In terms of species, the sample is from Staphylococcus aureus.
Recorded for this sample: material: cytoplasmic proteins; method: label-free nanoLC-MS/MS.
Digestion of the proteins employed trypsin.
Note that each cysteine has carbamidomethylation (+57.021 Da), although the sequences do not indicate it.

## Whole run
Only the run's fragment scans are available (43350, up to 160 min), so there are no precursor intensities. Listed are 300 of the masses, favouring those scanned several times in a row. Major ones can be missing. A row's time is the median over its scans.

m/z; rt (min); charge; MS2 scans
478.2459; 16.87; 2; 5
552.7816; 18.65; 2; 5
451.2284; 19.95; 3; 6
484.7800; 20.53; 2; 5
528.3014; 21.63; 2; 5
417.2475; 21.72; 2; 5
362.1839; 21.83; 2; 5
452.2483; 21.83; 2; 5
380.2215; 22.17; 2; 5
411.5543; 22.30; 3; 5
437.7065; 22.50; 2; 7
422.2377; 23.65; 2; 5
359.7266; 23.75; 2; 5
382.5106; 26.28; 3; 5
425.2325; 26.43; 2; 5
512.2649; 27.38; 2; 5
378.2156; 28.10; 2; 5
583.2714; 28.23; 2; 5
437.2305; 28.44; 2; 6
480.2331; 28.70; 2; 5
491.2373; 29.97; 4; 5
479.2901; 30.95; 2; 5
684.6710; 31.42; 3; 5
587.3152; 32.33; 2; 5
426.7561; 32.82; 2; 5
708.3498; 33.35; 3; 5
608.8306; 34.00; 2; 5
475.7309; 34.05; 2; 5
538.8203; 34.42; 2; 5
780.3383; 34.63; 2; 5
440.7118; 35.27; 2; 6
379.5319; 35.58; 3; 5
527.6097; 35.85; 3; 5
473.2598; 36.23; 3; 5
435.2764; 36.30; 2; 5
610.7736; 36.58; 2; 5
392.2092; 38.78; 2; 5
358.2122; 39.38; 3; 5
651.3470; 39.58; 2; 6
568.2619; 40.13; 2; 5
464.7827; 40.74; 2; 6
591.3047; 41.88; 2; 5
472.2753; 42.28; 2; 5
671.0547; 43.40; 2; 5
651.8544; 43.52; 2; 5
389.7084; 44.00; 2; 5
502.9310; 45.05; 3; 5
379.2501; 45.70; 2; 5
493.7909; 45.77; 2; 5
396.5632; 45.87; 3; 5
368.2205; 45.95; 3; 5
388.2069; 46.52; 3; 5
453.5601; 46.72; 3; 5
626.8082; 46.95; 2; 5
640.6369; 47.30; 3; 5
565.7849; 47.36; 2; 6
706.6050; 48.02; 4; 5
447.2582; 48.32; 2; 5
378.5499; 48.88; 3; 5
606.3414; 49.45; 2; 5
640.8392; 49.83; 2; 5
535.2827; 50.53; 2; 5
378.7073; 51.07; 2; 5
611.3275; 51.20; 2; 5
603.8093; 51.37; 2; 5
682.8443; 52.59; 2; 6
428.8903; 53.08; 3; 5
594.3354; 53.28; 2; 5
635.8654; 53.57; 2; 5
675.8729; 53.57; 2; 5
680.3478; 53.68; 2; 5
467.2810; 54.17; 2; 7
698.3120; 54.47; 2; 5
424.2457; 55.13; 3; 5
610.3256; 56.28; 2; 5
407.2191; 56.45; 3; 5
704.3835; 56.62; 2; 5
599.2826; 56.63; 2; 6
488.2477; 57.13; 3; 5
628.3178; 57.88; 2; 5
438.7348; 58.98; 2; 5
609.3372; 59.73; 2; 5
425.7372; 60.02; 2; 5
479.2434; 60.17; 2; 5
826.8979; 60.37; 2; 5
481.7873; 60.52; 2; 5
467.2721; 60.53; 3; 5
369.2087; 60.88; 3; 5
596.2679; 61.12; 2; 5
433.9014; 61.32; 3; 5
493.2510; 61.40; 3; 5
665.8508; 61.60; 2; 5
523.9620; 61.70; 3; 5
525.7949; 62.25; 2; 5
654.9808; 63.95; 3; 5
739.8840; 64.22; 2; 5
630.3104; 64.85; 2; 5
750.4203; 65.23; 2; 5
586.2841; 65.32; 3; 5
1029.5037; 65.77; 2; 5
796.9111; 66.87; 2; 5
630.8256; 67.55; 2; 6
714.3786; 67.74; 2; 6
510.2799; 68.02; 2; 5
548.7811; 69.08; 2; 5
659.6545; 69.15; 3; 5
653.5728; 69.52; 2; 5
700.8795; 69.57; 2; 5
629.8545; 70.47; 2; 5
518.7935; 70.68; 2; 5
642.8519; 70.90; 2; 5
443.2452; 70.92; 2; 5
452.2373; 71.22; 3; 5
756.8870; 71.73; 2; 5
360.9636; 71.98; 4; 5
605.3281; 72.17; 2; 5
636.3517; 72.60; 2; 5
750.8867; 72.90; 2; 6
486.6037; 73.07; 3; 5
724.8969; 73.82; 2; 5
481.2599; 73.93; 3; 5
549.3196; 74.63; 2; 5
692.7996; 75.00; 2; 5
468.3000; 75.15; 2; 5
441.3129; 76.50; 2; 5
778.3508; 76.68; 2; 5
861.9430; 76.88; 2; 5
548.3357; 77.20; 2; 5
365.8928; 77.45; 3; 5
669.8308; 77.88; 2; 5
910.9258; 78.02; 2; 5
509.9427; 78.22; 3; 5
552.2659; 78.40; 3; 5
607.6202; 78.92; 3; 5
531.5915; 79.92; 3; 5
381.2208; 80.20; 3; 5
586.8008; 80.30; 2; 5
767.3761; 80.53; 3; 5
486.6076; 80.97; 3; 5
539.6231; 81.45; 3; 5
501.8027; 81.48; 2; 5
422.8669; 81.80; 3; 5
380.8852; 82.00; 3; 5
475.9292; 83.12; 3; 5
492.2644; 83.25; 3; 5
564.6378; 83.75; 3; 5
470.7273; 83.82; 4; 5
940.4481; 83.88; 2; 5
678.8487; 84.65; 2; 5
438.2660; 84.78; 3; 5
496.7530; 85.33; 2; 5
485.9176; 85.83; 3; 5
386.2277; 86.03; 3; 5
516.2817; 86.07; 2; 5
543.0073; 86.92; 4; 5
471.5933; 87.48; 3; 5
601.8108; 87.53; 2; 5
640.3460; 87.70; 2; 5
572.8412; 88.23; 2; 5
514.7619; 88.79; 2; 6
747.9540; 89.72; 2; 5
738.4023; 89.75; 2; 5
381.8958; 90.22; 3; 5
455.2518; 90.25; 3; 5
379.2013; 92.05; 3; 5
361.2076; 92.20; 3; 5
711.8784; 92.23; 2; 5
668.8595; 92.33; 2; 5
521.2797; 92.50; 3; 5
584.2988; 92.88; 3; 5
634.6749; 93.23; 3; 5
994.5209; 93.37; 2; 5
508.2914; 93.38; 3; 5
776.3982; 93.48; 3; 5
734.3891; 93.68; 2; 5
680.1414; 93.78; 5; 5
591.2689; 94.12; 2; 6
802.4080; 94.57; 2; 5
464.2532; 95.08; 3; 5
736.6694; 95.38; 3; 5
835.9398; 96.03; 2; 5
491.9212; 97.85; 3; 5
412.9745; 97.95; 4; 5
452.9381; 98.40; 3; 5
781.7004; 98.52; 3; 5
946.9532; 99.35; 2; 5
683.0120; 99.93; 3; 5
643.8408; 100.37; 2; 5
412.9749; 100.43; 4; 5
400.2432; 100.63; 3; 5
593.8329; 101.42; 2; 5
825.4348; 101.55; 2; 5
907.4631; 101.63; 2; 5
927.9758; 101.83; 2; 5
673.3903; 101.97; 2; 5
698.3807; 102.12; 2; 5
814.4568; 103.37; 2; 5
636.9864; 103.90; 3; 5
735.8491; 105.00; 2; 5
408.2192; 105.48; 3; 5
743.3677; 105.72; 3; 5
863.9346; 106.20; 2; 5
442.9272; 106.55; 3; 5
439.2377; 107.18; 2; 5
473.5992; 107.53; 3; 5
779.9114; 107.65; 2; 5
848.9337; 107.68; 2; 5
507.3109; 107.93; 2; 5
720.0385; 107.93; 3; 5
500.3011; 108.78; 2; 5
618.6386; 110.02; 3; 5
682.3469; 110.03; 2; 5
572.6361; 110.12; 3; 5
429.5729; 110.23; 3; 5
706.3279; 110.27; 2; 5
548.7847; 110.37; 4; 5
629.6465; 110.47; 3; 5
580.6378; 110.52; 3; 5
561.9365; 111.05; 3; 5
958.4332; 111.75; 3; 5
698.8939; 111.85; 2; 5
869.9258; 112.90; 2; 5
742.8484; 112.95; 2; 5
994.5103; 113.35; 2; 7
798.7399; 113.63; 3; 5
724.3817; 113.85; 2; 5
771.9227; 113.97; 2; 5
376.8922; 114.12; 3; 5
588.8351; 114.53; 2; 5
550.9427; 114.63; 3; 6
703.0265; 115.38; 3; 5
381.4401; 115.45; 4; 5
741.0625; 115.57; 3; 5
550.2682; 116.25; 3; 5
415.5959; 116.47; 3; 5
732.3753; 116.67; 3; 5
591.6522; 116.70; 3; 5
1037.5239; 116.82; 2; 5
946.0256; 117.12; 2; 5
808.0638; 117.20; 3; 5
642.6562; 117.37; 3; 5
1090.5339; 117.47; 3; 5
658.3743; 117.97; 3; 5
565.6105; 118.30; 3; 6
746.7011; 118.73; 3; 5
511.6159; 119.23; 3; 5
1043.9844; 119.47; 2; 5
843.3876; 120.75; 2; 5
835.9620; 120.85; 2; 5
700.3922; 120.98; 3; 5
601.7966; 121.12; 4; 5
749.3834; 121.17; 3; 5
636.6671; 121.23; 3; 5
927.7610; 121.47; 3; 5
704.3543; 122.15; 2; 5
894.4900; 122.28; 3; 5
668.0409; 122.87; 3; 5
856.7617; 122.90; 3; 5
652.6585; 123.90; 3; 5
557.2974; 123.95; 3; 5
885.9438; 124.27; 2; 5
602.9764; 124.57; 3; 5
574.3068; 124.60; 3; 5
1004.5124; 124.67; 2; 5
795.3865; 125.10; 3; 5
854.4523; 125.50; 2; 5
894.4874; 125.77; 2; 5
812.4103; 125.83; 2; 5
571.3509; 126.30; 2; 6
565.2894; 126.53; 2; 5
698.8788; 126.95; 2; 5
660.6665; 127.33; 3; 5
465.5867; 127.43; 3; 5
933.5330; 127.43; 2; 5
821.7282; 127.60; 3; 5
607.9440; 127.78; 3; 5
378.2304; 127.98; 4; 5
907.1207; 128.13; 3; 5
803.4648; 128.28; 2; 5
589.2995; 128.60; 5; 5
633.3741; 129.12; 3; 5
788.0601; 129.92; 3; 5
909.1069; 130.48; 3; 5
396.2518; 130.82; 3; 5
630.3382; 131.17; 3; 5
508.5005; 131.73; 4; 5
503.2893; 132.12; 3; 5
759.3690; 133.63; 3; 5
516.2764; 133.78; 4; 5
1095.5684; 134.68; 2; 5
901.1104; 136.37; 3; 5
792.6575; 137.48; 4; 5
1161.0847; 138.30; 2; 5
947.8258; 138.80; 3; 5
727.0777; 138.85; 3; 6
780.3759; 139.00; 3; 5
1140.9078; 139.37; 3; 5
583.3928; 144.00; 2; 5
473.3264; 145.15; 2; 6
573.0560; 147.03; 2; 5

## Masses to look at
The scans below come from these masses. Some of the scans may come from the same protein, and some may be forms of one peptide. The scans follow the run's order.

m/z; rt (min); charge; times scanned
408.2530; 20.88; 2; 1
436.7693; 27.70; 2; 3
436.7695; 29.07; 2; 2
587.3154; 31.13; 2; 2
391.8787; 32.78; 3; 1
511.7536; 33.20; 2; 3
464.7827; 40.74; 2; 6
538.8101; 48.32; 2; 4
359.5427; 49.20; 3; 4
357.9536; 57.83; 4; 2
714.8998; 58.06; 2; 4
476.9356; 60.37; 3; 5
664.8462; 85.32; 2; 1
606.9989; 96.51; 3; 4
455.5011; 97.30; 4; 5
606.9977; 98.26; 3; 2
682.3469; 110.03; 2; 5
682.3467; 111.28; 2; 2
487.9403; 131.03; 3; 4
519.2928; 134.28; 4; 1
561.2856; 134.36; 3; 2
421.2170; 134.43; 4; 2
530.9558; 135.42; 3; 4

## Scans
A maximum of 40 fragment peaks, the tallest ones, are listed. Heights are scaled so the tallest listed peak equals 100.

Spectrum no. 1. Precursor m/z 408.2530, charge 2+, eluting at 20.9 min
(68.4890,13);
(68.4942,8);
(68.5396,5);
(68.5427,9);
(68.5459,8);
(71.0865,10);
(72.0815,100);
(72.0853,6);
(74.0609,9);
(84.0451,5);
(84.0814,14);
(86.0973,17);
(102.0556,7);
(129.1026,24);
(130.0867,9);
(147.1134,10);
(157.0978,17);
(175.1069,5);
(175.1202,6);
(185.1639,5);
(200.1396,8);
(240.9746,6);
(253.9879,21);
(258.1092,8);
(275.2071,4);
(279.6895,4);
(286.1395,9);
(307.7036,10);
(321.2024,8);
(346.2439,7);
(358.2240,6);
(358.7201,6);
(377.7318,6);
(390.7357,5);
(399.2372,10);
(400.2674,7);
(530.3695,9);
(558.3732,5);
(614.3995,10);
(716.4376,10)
Best candidate: VGEAIAKK
Assignment confidence: confident, 99%
Fragment assignments: 72.08 (immonium V), 84.05 (immonium E-H2O), 84.08 (immonium K-NH3), 86.10 (immonium L/I), 102.06 (immonium E), 129.10 (a2), 130.09 (y1-NH3), 147.11 (y1), 157.10 (b2), 200.14 (int AK), 258.11 (int GEA), 275.21 (y2), 286.14 (b3), 321.20 (y6-H2O(2+)), 346.24 (y3), 358.72 (y7(2+)), 530.37 (y5), 716.44 (y7)

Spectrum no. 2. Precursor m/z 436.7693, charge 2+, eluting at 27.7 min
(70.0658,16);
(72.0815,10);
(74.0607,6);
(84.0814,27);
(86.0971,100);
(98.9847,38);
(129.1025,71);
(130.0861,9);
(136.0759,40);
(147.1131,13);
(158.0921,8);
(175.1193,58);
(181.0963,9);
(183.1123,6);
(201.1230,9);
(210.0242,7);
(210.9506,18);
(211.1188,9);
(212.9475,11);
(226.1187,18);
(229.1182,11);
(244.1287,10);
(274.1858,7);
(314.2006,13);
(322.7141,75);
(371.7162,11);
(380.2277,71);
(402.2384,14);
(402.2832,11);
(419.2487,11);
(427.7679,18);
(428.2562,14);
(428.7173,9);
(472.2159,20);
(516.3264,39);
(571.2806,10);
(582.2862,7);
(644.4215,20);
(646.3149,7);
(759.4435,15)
Best candidate: IDKNKVR
Assignment confidence: confident, 99%
Fragment assignments: 72.08 (immonium V), 84.08 (immonium K-NH3), 86.10 (immonium L/I), 158.09 (y1-NH3), 175.12 (y1), 201.12 (a2), 229.12 (b2), 244.13 (int DK), 274.19 (y2), 314.20 (y5-NH3(2+)), 322.71 (y5(2+)), 371.72 (y6-NH3(2+)), 380.23 (y6(2+)), 402.28 (y3), 427.77 (prec-H2O(2+)), 428.26 (prec-NH3(2+)), 516.33 (y4), 644.42 (y5), 759.44 (y6)

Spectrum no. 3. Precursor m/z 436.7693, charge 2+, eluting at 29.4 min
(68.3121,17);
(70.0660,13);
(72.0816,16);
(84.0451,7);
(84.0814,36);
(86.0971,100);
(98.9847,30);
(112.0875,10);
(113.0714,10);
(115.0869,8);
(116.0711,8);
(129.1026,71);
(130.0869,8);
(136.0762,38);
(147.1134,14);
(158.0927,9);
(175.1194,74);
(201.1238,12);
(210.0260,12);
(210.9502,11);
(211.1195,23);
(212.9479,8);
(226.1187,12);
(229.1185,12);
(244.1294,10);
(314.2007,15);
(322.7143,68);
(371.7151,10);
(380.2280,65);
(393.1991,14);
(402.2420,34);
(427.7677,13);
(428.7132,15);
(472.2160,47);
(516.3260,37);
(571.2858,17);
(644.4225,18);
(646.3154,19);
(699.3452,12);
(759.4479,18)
Same precursor as scan 2, but 2 min later. The peaks in common include that scan's b2, y1, y4, y5, y5(2+), y6 and y6(2+).
Best candidate: IDKNKVR
Assignment confidence: confident, 99%
Fragment assignments: 72.08 (immonium V), 84.08 (immonium K-NH3), 86.10 (immonium L/I), 112.09 (immonium R-NH3), 158.09 (y1-NH3), 175.12 (y1), 201.12 (a2), 229.12 (b2), 244.13 (int DK), 314.20 (y5-NH3(2+)), 322.71 (y5(2+)), 371.72 (y6-NH3(2+)), 380.23 (y6(2+)), 427.77 (prec-H2O(2+)), 516.33 (y4), 644.42 (y5), 759.45 (y6)

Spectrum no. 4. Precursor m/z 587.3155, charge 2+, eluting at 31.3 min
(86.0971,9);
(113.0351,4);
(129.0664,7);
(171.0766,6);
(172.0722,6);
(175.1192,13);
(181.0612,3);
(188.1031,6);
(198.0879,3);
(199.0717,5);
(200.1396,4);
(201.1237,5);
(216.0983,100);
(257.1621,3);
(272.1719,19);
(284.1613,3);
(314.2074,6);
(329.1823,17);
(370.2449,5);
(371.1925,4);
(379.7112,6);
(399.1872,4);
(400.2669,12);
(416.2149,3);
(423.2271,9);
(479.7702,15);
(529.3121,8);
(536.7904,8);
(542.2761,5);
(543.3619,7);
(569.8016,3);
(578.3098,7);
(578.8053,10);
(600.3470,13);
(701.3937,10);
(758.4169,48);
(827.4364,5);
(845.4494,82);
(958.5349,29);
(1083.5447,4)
Best candidate: TNLSGTAEKPR
Assignment confidence: confident, 99%
Fragment assignments: 86.10 (immonium L/I), 175.12 (y1), 188.10 (a2), 198.09 (b2-H2O), 199.07 (b2-NH3), 201.12 (int LS), 216.10 (b2), 272.17 (y2), 329.18 (b3), 379.71 (y7(2+)), 399.19 (b4-NH3), 400.27 (y3), 416.21 (b4), 423.23 (y8(2+)), 479.77 (y9(2+)), 529.31 (y4), 536.79 (y10(2+)), 578.31 (prec-H2O(2+)), 578.81 (prec-NH3(2+)), 600.35 (y5), 701.39 (y6), 758.42 (y7), 827.44 (y8-H2O), 845.45 (y8), 958.53 (y9)

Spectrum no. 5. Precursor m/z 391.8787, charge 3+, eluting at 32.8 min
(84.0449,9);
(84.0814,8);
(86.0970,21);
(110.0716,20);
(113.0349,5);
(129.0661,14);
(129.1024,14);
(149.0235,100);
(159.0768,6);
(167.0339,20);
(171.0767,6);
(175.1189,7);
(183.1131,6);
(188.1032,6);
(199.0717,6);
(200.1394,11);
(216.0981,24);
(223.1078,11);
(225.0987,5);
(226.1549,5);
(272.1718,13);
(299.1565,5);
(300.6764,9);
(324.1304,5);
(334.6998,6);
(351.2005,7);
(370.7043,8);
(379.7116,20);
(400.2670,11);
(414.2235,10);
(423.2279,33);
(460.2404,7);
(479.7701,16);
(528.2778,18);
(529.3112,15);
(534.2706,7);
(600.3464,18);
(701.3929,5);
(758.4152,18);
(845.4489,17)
Same neutral mass as scan 4, at another charge. Recurring here: that scan's y4, y5, y6, y7, y7(2+), y8, y8(2+) and y9(2+).
Best candidate: TNLSGTAEKPR
Assignment confidence: confident, 99%
Fragment assignments: 84.04 (immonium E-H2O), 84.08 (immonium K-NH3), 86.10 (immonium L/I), 159.08 (int GT), 175.12 (y1), 188.10 (a2), 199.07 (b2-NH3), 216.10 (b2), 226.15 (int KP), 272.17 (y2), 300.68 (y5(2+)), 351.20 (y6(2+)), 370.70 (y7-H2O(2+)), 379.71 (y7(2+)), 400.27 (y3), 414.22 (y8-H2O(2+)), 423.23 (y8(2+)), 479.77 (y9(2+)), 528.28 (y10-NH3(2+)), 529.31 (y4), 600.35 (y5), 701.39 (y6), 758.42 (y7), 845.45 (y8)

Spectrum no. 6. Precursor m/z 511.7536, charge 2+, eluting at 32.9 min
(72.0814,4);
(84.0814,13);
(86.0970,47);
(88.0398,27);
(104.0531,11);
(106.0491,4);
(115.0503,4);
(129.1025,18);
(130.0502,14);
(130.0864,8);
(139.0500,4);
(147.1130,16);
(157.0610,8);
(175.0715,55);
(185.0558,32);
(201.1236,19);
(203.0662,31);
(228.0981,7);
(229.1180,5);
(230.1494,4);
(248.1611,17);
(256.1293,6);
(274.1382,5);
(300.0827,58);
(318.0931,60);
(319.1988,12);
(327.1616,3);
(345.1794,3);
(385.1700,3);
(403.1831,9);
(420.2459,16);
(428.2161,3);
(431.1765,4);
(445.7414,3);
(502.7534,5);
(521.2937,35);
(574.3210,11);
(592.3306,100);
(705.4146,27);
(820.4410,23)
Best candidate: DSDIATTATK
Assignment confidence: confident, 99%
Fragment assignments: 84.08 (immonium K-NH3), 86.10 (immonium L/I), 88.04 (a1), 129.10 (y1-H2O), 130.09 (y1-NH3), 147.11 (y1), 175.07 (a2), 185.06 (b2-H2O), 201.12 (int DI-CO), 203.07 (b2), 229.12 (int DI), 230.15 (y2-H2O), 248.16 (y2), 256.13 (int ATT-H2O), 274.14 (int ATT), 300.08 (b3-H2O), 318.09 (b3), 319.20 (y3), 345.18 (int ATTA), 403.18 (a4), 420.25 (y4), 431.18 (b4), 502.75 (prec-H2O(2+)), 521.29 (y5), 574.32 (y6-H2O), 592.33 (y6), 705.41 (y7), 820.44 (y8)

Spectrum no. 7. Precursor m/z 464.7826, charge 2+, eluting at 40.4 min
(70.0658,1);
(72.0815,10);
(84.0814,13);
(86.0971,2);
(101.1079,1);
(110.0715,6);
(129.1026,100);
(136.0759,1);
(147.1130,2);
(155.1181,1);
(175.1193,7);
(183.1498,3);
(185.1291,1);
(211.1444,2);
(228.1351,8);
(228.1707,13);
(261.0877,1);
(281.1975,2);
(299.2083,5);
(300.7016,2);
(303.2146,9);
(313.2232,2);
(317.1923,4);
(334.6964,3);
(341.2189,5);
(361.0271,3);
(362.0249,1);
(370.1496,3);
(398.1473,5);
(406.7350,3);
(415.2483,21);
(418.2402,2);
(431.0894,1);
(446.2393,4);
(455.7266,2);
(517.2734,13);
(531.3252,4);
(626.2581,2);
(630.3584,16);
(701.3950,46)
Best candidate: VKALAEAAR
Assignment confidence: confident, 99%
Fragment assignments: 72.08 (immonium V), 84.08 (immonium K-NH3), 86.10 (immonium L/I), 101.11 (immonium K), 175.12 (y1), 185.13 (int AL), 211.14 (b2-NH3), 228.17 (b2), 281.20 (b3-H2O), 299.21 (b3), 313.22 (int KAL), 317.19 (y3), 406.74 (y8-NH3(2+)), 415.25 (y8(2+)), 446.24 (y4), 517.27 (y5), 630.36 (y6), 701.40 (y7)

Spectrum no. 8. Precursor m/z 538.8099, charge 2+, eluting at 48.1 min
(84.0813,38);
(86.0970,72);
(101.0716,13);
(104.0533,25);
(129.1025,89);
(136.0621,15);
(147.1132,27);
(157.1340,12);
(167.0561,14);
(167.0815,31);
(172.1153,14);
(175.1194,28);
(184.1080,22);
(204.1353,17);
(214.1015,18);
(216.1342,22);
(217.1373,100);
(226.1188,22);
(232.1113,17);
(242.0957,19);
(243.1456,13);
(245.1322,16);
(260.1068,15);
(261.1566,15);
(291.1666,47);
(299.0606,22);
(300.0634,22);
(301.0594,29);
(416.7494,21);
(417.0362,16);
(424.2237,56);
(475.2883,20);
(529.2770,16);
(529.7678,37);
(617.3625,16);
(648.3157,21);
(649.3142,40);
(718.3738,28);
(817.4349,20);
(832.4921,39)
Best candidate: MISKIDKNK
Assignment confidence: confident, 99%
Fragment assignments: 84.08 (immonium K-NH3), 86.10 (immonium L/I), 104.05 (immonium M), 129.10 (y1-H2O), 147.11 (y1), 217.14 (a2), 243.15 (y2-H2O), 245.13 (b2), 261.16 (y2), 416.75 (y7(2+)), 617.36 (y5), 832.49 (y7)

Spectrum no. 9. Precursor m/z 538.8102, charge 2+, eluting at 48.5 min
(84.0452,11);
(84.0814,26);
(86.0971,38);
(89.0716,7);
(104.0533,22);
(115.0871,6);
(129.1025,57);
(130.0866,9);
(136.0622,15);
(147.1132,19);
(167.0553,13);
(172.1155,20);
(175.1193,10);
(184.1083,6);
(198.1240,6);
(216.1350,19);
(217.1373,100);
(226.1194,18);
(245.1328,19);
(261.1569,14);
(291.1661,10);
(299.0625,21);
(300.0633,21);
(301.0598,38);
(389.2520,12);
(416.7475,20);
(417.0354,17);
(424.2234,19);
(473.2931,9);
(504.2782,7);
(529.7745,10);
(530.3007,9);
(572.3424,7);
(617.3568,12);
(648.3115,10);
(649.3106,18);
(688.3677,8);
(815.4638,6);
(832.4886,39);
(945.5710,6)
Same precursor as scan 8 and at about the same time. The peaks in common include scan 8's b2, y1, y2, y5, y7 and y7(2+).
Best candidate: MISKIDKNK
Assignment confidence: confident, 99%
Fragment assignments: 84.08 (immonium K-NH3), 86.10 (immonium L/I), 104.05 (immonium M), 129.10 (y1-H2O), 130.09 (y1-NH3), 147.11 (y1), 198.12 (int SK-H2O), 216.14 (int SK), 217.14 (a2), 245.13 (b2), 261.16 (y2), 389.25 (y3), 416.75 (y7(2+)), 473.29 (y8(2+)), 504.28 (y4), 530.30 (prec-NH3(2+)), 617.36 (y5), 688.37 (b6), 815.46 (y7-NH3), 832.49 (y7), 945.57 (y8)

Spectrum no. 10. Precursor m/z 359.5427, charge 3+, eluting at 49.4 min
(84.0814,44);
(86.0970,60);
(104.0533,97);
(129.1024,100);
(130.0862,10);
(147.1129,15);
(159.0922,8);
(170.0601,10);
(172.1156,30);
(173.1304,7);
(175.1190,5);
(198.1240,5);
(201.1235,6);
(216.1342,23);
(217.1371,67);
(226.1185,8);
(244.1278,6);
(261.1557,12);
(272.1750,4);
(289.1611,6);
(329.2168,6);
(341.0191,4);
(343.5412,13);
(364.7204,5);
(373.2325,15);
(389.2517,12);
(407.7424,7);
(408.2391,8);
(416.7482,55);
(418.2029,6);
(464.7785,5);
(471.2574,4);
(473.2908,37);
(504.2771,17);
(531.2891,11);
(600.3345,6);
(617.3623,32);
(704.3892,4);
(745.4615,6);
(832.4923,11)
The same neutral mass as scan 9, at another charge. Shared peaks include that scan's y1, y2, y3, y4, y5, y7, y7(2+) and y8(2+).
Best candidate: MISKIDKNK
Assignment confidence: confident, 99%
Fragment assignments: 84.08 (immonium K-NH3), 86.10 (immonium L/I), 104.05 (immonium M), 129.10 (y1-H2O), 130.09 (y1-NH3), 147.11 (y1), 173.13 (int IS-CO), 198.12 (int SK-H2O), 201.12 (int IS), 216.13 (int SK), 217.14 (a2), 244.13 (y2-NH3), 261.16 (y2), 329.22 (int ISK), 364.72 (y6-NH3(2+)), 373.23 (y6(2+)), 389.25 (y3), 407.74 (y7-H2O(2+)), 408.24 (y7-NH3(2+)), 416.75 (y7(2+)), 464.78 (y8-NH3(2+)), 471.26 (int IDKN), 473.29 (y8(2+)), 504.28 (y4), 600.33 (y5-NH3), 617.36 (y5), 745.46 (y6), 832.49 (y7)

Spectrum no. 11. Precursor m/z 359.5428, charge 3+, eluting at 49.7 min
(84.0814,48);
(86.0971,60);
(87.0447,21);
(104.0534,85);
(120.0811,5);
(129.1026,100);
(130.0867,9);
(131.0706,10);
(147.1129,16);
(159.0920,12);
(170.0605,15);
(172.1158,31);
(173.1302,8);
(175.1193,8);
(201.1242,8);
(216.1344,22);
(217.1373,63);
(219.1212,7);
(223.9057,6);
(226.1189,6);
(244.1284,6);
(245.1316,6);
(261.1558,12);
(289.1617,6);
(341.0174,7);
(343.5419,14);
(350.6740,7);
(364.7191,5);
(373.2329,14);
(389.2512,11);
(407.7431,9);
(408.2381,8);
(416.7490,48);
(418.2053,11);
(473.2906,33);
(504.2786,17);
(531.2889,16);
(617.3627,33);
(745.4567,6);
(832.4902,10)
Same precursor as scan 10 and at about the same time. The peaks in common include scan 10's y3, y4, y5, y6, y6(2+), y7, y7(2+) and y8(2+).
Best candidate: MISKIDKNK
Assignment confidence: confident, 99%
Fragment assignments: 84.08 (immonium K-NH3), 86.10 (immonium L/I), 104.05 (immonium M), 129.10 (y1-H2O), 130.09 (y1-NH3), 147.11 (y1), 173.13 (int IS-CO), 201.12 (int IS), 216.13 (int SK), 217.14 (a2), 244.13 (y2-NH3), 245.13 (b2), 261.16 (y2), 364.72 (y6-NH3(2+)), 373.23 (y6(2+)), 389.25 (y3), 407.74 (y7-H2O(2+)), 408.24 (y7-NH3(2+)), 416.75 (y7(2+)), 473.29 (y8(2+)), 504.28 (y4), 617.36 (y5), 745.46 (y6), 832.49 (y7)

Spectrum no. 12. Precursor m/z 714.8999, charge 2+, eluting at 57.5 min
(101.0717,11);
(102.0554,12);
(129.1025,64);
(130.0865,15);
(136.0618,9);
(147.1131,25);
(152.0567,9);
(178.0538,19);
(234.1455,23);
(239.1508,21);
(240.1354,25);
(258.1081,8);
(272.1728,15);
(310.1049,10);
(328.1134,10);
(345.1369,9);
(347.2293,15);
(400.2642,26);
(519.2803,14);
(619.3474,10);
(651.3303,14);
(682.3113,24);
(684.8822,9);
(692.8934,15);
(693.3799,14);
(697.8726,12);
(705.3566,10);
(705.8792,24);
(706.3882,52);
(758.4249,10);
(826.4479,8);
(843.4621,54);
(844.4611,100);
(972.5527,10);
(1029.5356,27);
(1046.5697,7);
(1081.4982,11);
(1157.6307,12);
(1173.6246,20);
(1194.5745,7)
Against scan 4, this peptide measures about 255.17 Da heavier. Recurring here: that scan's y2, y3 and y7.
Best candidate: VRTNLSGTAEKPR
Assignment confidence: probable, 90%
Fragment assignments: 102.06 (immonium E), 239.15 (b2-NH3), 272.17 (y2), 400.26 (y3), 706.39 (prec-NH3(2+)), 758.42 (y7), 1029.54 (b10), 1157.63 (b11), 1173.62 (y11)

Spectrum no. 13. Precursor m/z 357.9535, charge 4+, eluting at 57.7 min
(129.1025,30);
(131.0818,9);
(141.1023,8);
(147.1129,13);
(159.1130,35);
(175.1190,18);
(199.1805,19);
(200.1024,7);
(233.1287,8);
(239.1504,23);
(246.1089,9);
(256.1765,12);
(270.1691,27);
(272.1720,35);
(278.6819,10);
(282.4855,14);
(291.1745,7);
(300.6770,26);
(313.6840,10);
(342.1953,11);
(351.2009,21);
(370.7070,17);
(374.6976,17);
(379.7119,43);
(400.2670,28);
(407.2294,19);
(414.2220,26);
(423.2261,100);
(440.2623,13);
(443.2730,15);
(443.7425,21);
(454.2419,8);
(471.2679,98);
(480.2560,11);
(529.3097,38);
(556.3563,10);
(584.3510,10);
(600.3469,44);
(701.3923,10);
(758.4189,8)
The same neutral mass as scan 12, in a different charge state and at about the same time. Shared peaks include scan 12's y2, y3 and y7.
Best candidate: VRTNLSGTAEKPR
Assignment confidence: confident, 99%
Fragment assignments: 175.12 (y1), 239.15 (b2-NH3), 246.11 (int SGT), 256.18 (b2), 272.17 (y2), 282.49 (y8(3+)), 300.68 (y5(2+)), 342.20 (y6-H2O(2+)), 351.20 (y6(2+)), 370.71 (y7-H2O(2+)), 379.71 (y7(2+)), 400.27 (y3), 414.22 (y8-H2O(2+)), 423.23 (y8(2+)), 443.27 (a4), 454.24 (b4-NH3), 471.27 (b4), 529.31 (y4), 556.36 (a5), 584.35 (b5), 600.35 (y5), 701.39 (y6), 758.42 (y7)

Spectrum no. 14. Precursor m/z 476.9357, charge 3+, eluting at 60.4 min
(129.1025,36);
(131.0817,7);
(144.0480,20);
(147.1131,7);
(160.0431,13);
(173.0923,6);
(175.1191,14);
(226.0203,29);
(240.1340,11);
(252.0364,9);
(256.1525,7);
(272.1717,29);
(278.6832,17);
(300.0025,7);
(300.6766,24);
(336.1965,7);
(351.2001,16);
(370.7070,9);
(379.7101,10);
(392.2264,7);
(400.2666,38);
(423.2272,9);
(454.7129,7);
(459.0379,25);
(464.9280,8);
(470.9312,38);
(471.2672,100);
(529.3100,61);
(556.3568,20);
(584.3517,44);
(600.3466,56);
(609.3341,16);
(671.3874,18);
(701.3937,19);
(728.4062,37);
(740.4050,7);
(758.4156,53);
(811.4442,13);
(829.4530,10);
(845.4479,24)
Same neutral mass as scan 12, in a different charge state, but 3 min later. Recurring here: scan 12's y2, y3 and y7.
Best candidate: VRTNLSGTAEKPR
Assignment confidence: confident, 99%
Fragment assignments: 173.09 (int TA), 175.12 (y1), 256.15 (y4-H2O(2+)), 272.17 (y2), 300.68 (y5(2+)), 336.20 (b6(2+)), 351.20 (y6(2+)), 370.71 (y7-H2O(2+)), 379.71 (y7(2+)), 400.27 (y3), 423.23 (y8(2+)), 470.93 (prec-H2O(3+)), 471.27 (b4), 529.31 (y4), 556.36 (a5), 584.35 (b5), 600.35 (y5), 671.39 (b6), 701.39 (y6), 728.41 (b7), 740.41 (y7-H2O), 758.42 (y7), 811.44 (b8-H2O), 829.45 (b8), 845.45 (y8)

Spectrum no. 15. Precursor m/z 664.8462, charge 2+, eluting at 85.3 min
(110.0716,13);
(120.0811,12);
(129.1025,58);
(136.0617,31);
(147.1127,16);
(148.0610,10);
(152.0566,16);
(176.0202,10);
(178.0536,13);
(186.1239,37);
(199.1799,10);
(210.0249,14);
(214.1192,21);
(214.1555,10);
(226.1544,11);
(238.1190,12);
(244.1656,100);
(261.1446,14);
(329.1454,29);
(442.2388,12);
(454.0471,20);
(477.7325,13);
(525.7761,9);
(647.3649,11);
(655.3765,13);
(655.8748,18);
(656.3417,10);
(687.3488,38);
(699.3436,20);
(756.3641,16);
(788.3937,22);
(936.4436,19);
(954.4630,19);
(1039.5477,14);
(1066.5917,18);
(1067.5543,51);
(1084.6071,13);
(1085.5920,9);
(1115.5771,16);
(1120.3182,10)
Best candidate: NVDIVTPPQMSK
Assignment confidence: probable, 90%
Fragment assignments: 129.10 (y1-H2O), 147.11 (y1), 186.12 (a2), 214.12 (b2), 329.15 (b3), 687.35 (y6), 788.39 (y7), 1115.58 (y10)

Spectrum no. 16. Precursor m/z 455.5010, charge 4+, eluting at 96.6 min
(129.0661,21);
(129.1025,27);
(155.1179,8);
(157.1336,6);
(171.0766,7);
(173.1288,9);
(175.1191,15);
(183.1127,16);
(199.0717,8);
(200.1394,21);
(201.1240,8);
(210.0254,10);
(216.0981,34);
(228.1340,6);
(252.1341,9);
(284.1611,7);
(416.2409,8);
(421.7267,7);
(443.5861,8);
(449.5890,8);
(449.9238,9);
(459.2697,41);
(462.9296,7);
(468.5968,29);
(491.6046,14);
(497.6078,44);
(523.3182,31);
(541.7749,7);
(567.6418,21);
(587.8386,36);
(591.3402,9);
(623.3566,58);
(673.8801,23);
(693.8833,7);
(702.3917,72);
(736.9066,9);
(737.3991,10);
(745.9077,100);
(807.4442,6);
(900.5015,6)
Against scan 4, the neutral mass is about 645.36 Da heavier. Shared peaks include that scan's b2 and y1. Shifted by that mass, divided by the ion's charge: that scan's y7(2+) to 702.39 (y12(2+) here), y8(2+) to 745.91 (y13(2+) here).
Best candidate: TNLSGTAEKPRLNVYR
Assignment confidence: confident, 99%
Fragment assignments: 173.13 (int LS-CO), 175.12 (y1), 183.11 (int LS-H2O), 199.07 (b2-NH3), 200.14 (int NL-CO), 201.12 (int LS), 216.10 (b2), 228.13 (int NL), 449.59 (y11(3+)), 449.92 (y11(3+)+i), 459.27 (y7(2+)), 468.60 (y12(3+)), 497.61 (y13(3+)), 523.32 (y8(2+)), 587.84 (y9(2+)), 623.36 (y10(2+)), 673.88 (y11(2+)), 693.88 (y12-NH3(2+)), 702.39 (y12(2+)), 736.91 (y13-H2O(2+)), 737.40 (y13-NH3(2+)), 745.91 (y13(2+)), 900.50 (y7-NH3)

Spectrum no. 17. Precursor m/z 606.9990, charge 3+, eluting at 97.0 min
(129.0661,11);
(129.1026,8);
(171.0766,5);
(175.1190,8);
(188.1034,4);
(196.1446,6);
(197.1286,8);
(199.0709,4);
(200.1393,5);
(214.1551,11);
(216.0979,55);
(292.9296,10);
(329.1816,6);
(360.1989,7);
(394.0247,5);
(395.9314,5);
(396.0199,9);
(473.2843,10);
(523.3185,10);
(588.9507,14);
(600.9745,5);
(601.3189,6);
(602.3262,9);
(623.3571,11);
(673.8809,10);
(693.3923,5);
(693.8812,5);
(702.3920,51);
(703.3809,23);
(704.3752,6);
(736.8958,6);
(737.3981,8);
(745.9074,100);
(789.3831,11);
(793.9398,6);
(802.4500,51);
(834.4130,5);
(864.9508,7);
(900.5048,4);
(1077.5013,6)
The same neutral mass as scan 16, in a different charge state and at about the same time. Shared peaks include that scan's b2, y1, y8(2+), y10(2+), y11(2+), y12(2+) and y13(2+).
Best candidate: TNLSGTAEKPRLNVYR
Assignment confidence: probable, 90%
Fragment assignments: 175.12 (y1), 188.10 (a2), 199.07 (b2-NH3), 216.10 (b2), 329.18 (b3), 523.32 (y8(2+)), 601.32 (prec-NH3(3+)), 623.36 (y10(2+)), 673.88 (y11(2+)), 693.39 (y12-H2O(2+)), 693.88 (y12-NH3(2+)), 702.39 (y12(2+)), 736.90 (y13-H2O(2+)), 737.40 (y13-NH3(2+)), 745.91 (y13(2+)), 793.94 (y14-NH3(2+)), 802.45 (y14(2+)), 900.50 (y7-NH3)

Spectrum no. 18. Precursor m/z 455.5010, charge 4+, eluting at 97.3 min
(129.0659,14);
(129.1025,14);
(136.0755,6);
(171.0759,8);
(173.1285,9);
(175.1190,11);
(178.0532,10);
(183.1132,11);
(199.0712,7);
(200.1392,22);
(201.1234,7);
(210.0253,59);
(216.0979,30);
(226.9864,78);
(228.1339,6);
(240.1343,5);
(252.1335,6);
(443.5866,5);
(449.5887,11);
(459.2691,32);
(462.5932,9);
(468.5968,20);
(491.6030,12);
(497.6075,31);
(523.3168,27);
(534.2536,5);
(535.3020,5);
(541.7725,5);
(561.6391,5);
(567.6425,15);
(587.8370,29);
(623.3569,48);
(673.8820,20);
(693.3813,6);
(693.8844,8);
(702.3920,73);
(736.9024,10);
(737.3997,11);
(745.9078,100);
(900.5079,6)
The same precursor as scan 16. The peaks in common include scan 16's y9(2+), y10(2+), y11(2+), y11(3+), y12(2+), y12(3+), y13(2+) and y13(3+).
Best candidate: TNLSGTAEKPRLNVYR
Assignment confidence: confident, 99%
Fragment assignments: 136.08 (immonium Y), 173.13 (int LS-CO), 175.12 (y1), 183.11 (int LS-H2O), 199.07 (b2-NH3), 200.14 (int NL-CO), 201.12 (int LS), 216.10 (b2), 228.13 (int NL), 449.59 (y11(3+)), 459.27 (y7(2+)), 468.60 (y12(3+)), 497.61 (y13(3+)), 523.32 (y8(2+)), 535.30 (y14(3+)), 587.84 (y9(2+)), 623.36 (y10(2+)), 673.88 (y11(2+)), 693.38 (y12-H2O(2+)), 693.88 (y12-NH3(2+)), 702.39 (y12(2+)), 736.90 (y13-H2O(2+)), 737.40 (y13-NH3(2+)), 745.91 (y13(2+)), 900.51 (y7-NH3)

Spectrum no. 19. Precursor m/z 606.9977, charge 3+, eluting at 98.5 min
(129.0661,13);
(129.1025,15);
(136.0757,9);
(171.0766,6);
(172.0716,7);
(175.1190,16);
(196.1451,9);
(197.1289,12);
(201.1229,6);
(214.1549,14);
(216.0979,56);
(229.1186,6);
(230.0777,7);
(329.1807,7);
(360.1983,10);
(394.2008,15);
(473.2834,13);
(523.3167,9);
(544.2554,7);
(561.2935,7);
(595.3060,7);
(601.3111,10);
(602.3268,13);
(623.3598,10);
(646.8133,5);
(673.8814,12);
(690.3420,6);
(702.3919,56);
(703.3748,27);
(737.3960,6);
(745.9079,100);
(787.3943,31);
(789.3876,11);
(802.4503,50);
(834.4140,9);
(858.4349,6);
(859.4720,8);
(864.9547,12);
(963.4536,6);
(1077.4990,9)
Same neutral mass as scan 16, in a different charge state, but 2 min later. Recurring here: that scan's b2, y1, y8(2+), y10(2+), y11(2+), y12(2+) and y13(2+).
Best candidate: TNLSGTAEKPRLNVYR
Assignment confidence: confident, 99%
Fragment assignments: 136.08 (immonium Y), 175.12 (y1), 201.12 (int LS), 216.10 (b2), 329.18 (b3), 523.32 (y8(2+)), 623.36 (y10(2+)), 673.88 (y11(2+)), 702.39 (y12(2+)), 737.40 (y13-NH3(2+)), 745.91 (y13(2+)), 802.45 (y14(2+)), 859.47 (y15(2+))

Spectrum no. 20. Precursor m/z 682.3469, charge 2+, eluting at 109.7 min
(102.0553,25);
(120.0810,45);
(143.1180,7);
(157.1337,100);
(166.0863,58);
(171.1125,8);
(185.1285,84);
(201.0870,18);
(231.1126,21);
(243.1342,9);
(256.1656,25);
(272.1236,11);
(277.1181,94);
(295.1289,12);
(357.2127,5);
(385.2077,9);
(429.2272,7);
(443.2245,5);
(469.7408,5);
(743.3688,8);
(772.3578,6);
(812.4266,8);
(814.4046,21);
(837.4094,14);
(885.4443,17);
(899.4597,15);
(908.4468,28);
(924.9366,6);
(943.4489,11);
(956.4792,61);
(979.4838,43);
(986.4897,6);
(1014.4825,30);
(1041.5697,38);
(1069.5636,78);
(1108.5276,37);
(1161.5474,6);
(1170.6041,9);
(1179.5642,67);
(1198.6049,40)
Best candidate: ALAEAARESGLEF
Assignment confidence: confident, 99%
Fragment assignments: 102.06 (immonium E), 120.08 (immonium F), 143.12 (int GL-CO), 157.13 (a2), 166.09 (y1), 171.11 (int GL), 185.13 (b2), 201.09 (int AE), 243.13 (int LE), 256.17 (b3), 272.12 (int AEA), 277.12 (y2-H2O), 295.13 (y2), 357.21 (a4), 385.21 (b4), 469.74 (b10-H2O(2+)), 812.43 (b8), 837.41 (y7), 899.46 (b9), 908.45 (y8), 956.48 (b10), 979.48 (y9), 1041.57 (a11), 1069.56 (b11), 1108.53 (y10), 1161.55 (y11-H2O), 1170.60 (a12), 1179.56 (y11), 1198.60 (b12)

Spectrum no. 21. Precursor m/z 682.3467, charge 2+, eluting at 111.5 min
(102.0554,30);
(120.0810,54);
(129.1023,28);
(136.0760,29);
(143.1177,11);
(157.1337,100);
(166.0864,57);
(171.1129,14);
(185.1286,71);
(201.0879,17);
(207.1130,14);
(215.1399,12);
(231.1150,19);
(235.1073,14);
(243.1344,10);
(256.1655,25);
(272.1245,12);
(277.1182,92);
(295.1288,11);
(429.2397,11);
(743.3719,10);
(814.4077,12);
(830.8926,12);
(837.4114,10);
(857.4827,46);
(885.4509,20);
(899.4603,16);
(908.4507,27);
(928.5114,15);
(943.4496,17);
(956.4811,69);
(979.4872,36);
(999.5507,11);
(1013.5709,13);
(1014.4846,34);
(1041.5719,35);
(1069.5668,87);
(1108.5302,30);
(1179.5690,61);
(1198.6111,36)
The same precursor as scan 20, but 2 min later. Shared peaks include scan 20's b12, y1, y2, y7, y8, y9, y10 and y11.
Best candidate: ALAEAARESGLEF
Assignment confidence: confident, 99%
Fragment assignments: 102.06 (immonium E), 120.08 (immonium F), 143.12 (int GL-CO), 157.13 (a2), 166.09 (y1), 171.11 (int GL), 185.13 (b2), 201.09 (int AE), 215.14 (int LE-CO), 243.13 (int LE), 256.17 (b3), 272.12 (int AEA), 277.12 (y2-H2O), 295.13 (y2), 837.41 (y7), 899.46 (b9), 908.45 (y8), 956.48 (b10), 979.49 (y9), 1041.57 (a11), 1069.57 (b11), 1108.53 (y10), 1179.57 (y11), 1198.61 (b12)

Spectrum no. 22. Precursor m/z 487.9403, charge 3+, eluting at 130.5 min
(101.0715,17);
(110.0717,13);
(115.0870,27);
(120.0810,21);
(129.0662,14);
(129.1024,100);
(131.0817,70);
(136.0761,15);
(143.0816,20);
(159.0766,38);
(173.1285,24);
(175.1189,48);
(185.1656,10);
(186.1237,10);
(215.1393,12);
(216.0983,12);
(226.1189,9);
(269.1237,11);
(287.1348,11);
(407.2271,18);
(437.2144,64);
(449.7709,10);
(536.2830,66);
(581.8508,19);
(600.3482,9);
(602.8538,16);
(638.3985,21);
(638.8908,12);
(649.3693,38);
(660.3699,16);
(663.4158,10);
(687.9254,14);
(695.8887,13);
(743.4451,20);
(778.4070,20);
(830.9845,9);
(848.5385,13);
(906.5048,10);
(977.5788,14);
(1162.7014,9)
Best candidate: AADKGIKEIVFDR
Assignment confidence: confident, 99%
Fragment assignments: 115.09 (a2), 120.08 (immonium F), 143.08 (b2), 175.12 (y1), 186.12 (int KG), 407.23 (b8(2+)), 437.21 (y3), 536.28 (y4), 602.85 (y10(2+)), 649.37 (y5), 660.37 (y11(2+)), 695.89 (y12(2+)), 778.41 (y6), 906.50 (y7)
Likely co-fragmented peptide: SAGASAQVLGKEGKYVLIR, charge 4, m/z 487.53; its peaks: 159.08 (b2), 216.10 (b3), 287.13 (b4), 663.42 (y5), 848.54 (y7), 977.58 (y8), 1162.70 (y10)

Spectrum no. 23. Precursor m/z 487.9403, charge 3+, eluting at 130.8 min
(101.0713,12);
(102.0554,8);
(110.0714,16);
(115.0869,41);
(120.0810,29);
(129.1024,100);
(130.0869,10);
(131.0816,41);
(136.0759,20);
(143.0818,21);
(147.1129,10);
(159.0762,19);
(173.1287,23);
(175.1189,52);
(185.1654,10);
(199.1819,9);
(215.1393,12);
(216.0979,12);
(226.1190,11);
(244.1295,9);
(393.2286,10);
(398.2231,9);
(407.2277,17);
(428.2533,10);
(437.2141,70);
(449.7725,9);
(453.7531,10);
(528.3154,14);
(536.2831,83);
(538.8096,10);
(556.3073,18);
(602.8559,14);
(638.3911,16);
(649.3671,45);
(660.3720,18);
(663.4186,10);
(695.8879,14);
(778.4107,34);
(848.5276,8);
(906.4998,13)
Same precursor as scan 22 and at about the same time. Recurring here: that scan's y3, y4, y5, y6, y7, y10(2+), y11(2+) and y12(2+).
Best candidate: AADKGIKEIVFDR
Assignment confidence: confident, 99%
Fragment assignments: 102.06 (immonium E), 115.09 (a2), 120.08 (immonium F), 143.08 (b2), 175.12 (y1), 244.13 (int DK), 398.22 (b8-H2O(2+)), 407.23 (b8(2+)), 428.25 (int GIKE), 437.21 (y3), 453.75 (y7(2+)), 528.32 (a6), 536.28 (y4), 538.81 (y9(2+)), 556.31 (b6), 602.86 (y10(2+)), 649.37 (y5), 660.37 (y11(2+)), 695.89 (y12(2+)), 778.41 (y6), 906.50 (y7)

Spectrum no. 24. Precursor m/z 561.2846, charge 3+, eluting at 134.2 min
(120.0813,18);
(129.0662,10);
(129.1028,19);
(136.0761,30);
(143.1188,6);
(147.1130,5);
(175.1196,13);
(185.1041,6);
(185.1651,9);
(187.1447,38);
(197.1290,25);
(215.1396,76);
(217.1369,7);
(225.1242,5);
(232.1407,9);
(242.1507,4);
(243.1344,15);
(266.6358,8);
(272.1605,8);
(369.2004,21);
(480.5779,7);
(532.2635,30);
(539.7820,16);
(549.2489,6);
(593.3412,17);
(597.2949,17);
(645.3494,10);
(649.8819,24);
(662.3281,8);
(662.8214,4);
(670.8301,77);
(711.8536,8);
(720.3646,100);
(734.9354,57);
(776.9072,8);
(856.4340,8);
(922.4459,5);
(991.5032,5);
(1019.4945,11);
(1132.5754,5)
Best candidate: EIVFDRGGYLYHGR
Assignment confidence: confident, 99%
Fragment assignments: 120.08 (immonium F), 136.08 (immonium Y), 175.12 (y1), 185.10 (y3(2+)), 215.14 (a2), 225.12 (b2-H2O), 232.14 (y2), 243.13 (b2), 266.64 (y4(2+)), 369.20 (y3), 480.58 (y12(3+)), 532.26 (y4), 539.78 (y9(2+)), 597.29 (y10(2+)), 645.35 (y5), 670.83 (y11(2+)), 711.85 (y12-NH3(2+)), 720.36 (y12(2+)), 776.91 (y13(2+)), 856.43 (b8-H2O), 1019.49 (b9-H2O), 1132.58 (b10-H2O)

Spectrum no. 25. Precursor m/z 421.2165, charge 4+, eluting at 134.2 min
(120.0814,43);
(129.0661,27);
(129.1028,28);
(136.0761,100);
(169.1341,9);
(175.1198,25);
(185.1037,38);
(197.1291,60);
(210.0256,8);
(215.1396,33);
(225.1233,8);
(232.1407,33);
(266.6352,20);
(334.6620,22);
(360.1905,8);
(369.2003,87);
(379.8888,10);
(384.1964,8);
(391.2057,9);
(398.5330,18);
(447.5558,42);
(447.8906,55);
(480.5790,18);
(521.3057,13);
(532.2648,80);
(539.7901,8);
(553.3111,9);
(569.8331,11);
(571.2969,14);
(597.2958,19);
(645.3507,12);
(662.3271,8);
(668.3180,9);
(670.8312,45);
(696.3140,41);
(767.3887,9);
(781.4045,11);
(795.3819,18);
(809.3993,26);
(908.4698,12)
The same neutral mass as scan 24, at another charge and at about the same time. Recurring here: scan 24's y3, y3(2+), y4, y4(2+), y5, y10(2+), y11(2+) and y12(3+).
Best candidate: EIVFDRGGYLYHGR
Assignment confidence: confident, 99%
Fragment assignments: 120.08 (immonium F), 136.08 (immonium Y), 175.12 (y1), 185.10 (y3(2+)), 215.14 (a2), 225.12 (b2-H2O), 232.14 (y2), 266.64 (y4(2+)), 360.19 (y9(3+)), 369.20 (y3), 398.53 (y10(3+)), 447.56 (y11(3+)), 447.89 (y11(3+)+i), 480.58 (y12(3+)), 532.26 (y4), 597.30 (y10(2+)), 645.35 (y5), 670.83 (y11(2+))

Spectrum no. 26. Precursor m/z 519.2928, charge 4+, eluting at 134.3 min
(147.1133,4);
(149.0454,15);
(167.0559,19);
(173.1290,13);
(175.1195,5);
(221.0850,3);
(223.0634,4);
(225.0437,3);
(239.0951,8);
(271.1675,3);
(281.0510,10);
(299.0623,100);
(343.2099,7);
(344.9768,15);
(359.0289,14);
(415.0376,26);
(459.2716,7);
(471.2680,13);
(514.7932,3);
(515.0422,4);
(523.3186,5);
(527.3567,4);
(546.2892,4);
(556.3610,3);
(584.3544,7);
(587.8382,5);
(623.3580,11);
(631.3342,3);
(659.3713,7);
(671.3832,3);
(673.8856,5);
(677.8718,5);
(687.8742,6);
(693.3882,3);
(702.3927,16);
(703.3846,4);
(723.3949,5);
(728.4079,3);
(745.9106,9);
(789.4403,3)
Against scan 17, the neutral mass is about 255.17 Da heavier. Recurring here: scan 17's y1, y8(2+), y10(2+), y11(2+), y12(2+) and y13(2+). Moved by the same mass: that scan's b2 to 471.27 (b4 here), b3 to 584.35 (b5 here).
Best candidate: VRTNLSGTAEKPRLNVYR
Assignment confidence: confident, 99%
Fragment assignments: 175.12 (y1), 459.27 (y7(2+)), 471.27 (b4), 514.79 (prec-H2O(4+)), 515.04 (prec-NH3(4+)), 523.32 (y8(2+)), 556.36 (a5), 584.35 (b5), 587.84 (y9(2+)), 623.36 (y10(2+)), 671.38 (b6), 673.89 (y11(2+)), 693.39 (y12-H2O(2+)), 702.39 (y12(2+)), 728.41 (b7), 745.91 (y13(2+))

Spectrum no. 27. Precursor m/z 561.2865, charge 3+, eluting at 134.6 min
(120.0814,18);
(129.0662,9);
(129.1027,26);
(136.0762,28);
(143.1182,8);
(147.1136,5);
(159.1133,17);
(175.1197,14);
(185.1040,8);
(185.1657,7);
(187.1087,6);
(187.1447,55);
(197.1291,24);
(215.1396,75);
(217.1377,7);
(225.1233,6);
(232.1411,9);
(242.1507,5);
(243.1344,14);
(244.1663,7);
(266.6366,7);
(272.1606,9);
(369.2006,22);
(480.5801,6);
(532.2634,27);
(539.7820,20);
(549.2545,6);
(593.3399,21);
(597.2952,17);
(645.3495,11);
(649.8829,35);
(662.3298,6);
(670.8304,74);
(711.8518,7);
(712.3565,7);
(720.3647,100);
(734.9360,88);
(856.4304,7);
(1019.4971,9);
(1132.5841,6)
Same neutral mass as scan 25, at another charge and at about the same time. The peaks in common include scan 25's y3, y3(2+), y4, y4(2+), y5, y10(2+), y11(2+) and y12(3+).
Best candidate: EIVFDRGGYLYHGR
Assignment confidence: confident, 99%
Fragment assignments: 120.08 (immonium F), 136.08 (immonium Y), 175.12 (y1), 185.10 (y3(2+)), 215.14 (a2), 225.12 (b2-H2O), 232.14 (y2), 243.13 (b2), 266.64 (y4(2+)), 369.20 (y3), 480.58 (y12(3+)), 532.26 (y4), 539.78 (y9(2+)), 597.30 (y10(2+)), 645.35 (y5), 670.83 (y11(2+)), 711.85 (y12-NH3(2+)), 712.36 (y12-NH3(2+)+i), 720.36 (y12(2+)), 856.43 (b8-H2O), 1019.50 (b9-H2O), 1132.58 (b10-H2O)

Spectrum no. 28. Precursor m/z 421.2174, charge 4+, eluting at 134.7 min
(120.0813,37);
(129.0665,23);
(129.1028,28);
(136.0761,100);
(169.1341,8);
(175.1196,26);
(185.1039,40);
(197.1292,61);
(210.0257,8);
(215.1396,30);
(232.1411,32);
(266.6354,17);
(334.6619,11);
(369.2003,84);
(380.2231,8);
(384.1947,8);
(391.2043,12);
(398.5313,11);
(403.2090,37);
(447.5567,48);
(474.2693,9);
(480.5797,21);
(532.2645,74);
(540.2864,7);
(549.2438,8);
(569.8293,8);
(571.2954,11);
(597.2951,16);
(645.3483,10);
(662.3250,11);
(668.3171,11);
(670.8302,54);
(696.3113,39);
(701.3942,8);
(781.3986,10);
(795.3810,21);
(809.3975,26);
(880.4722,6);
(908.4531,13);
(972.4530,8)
Same neutral mass as scan 27, at another charge and at about the same time. Shared peaks include scan 27's y3, y3(2+), y4, y4(2+), y5, y10(2+), y11(2+) and y12(3+).
Best candidate: EIVFDRGGYLYHGR
Assignment confidence: confident, 99%
Fragment assignments: 120.08 (immonium F), 136.08 (immonium Y), 175.12 (y1), 185.10 (y3(2+)), 215.14 (a2), 232.14 (y2), 266.64 (y4(2+)), 369.20 (y3), 398.53 (y10(3+)), 447.56 (y11(3+)), 480.58 (y12(3+)), 532.26 (y4), 597.30 (y10(2+)), 645.35 (y5), 670.83 (y11(2+))

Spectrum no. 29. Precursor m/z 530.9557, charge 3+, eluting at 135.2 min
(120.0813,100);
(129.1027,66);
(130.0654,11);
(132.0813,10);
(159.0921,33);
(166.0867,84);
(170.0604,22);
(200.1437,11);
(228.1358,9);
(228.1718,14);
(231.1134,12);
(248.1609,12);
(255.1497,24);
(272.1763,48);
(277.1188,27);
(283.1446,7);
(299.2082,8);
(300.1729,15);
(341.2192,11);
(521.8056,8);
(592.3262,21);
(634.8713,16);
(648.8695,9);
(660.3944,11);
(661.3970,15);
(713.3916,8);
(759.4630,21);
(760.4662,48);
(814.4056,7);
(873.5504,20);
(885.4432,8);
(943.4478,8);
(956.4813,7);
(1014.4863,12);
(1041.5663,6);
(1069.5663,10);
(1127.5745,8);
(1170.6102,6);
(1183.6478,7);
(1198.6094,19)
Best candidate: VKALAEAARESGLEF
Assignment confidence: likely, 75%
Runners-up: VKALADAARETGLEF [unlikely, 15%]
Fragment assignments (first sequence): 120.08 (immonium F), 166.09 (y1), 228.17 (b2), 277.12 (y2-H2O), 299.21 (b3), 592.33 (b12(2+)), 648.87 (b13(2+)), 713.39 (b14(2+)), 1183.65 (b12)

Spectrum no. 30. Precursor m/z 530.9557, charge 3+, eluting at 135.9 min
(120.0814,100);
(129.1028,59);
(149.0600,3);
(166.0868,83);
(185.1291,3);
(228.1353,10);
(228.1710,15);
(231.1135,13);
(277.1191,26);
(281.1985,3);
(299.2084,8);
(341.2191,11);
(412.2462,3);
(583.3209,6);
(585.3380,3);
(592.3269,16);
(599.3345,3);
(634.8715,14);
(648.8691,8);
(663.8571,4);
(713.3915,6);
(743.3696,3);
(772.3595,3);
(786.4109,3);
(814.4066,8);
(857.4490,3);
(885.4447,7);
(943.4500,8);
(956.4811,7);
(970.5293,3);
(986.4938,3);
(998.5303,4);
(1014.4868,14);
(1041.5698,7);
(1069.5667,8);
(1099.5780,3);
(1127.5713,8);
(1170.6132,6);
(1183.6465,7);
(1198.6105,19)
Best candidate: VKALAEAARESGLEF
Assignment confidence: likely, 75%
Runners-up: VKALADAARETGLEF [unlikely, 15%]
Fragment assignments (first sequence): 120.08 (immonium F), 166.09 (y1), 185.13 (int AL), 228.17 (b2), 277.12 (y2-H2O), 281.20 (b3-H2O), 299.21 (b3), 583.32 (b12-H2O(2+)), 592.33 (b12(2+)), 648.87 (b13(2+)), 713.39 (b14(2+)), 1183.65 (b12)

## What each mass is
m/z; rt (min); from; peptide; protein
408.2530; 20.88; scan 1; VGEAIAKK; rplR
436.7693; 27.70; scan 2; IDKNKVR; rplR
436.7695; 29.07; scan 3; IDKNKVR; rplR
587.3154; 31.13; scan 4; TNLSGTAEKPR; rplR
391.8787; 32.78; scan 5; TNLSGTAEKPR; rplR
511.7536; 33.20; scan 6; DSDIATTATK; rplR
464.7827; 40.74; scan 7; VKALAEAAR; rplR
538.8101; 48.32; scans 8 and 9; MISKIDKNK; rplR
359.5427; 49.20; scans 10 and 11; MISKIDKNK; rplR
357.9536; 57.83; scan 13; VRTNLSGTAEKPR; rplR
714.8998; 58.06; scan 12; VRTNLSGTAEKPR; rplR
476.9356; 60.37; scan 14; VRTNLSGTAEKPR; rplR
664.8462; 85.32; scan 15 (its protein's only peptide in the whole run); NVDIVTPPQMSK; mmpL8 (rests on one peptide)
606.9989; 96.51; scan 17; TNLSGTAEKPRLNVYR; rplR
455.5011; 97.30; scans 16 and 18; TNLSGTAEKPRLNVYR; rplR
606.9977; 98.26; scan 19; TNLSGTAEKPRLNVYR; rplR
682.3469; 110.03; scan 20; ALAEAARESGLEF; rplR
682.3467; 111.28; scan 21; ALAEAARESGLEF; rplR
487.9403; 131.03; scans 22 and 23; AADKGIKEIVFDR; rplR
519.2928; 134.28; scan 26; VRTNLSGTAEKPRLNVYR; rplR
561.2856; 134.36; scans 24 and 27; EIVFDRGGYLYHGR; rplR
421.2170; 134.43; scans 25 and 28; EIVFDRGGYLYHGR; rplR
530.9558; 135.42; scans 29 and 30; VKALAEAARESGLEF (uncertain); rplR, if the peptide is right

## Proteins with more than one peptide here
- Scans 1, 2, 3, 4, 5, 6, 7, 8, 9, 10, 11, 12, 13, 14, 16, 17, 18, 19, 20, 21, 22, 23, 24, 25, 26, 27 and 28: 12 peptides of Large ribosomal subunit protein uL18 (rplR, Q99S37). These scans cover residues 1-11, 18-35, 60-69 and 76-119 of its 119 residues. Scans 29 and 30 may belong here too.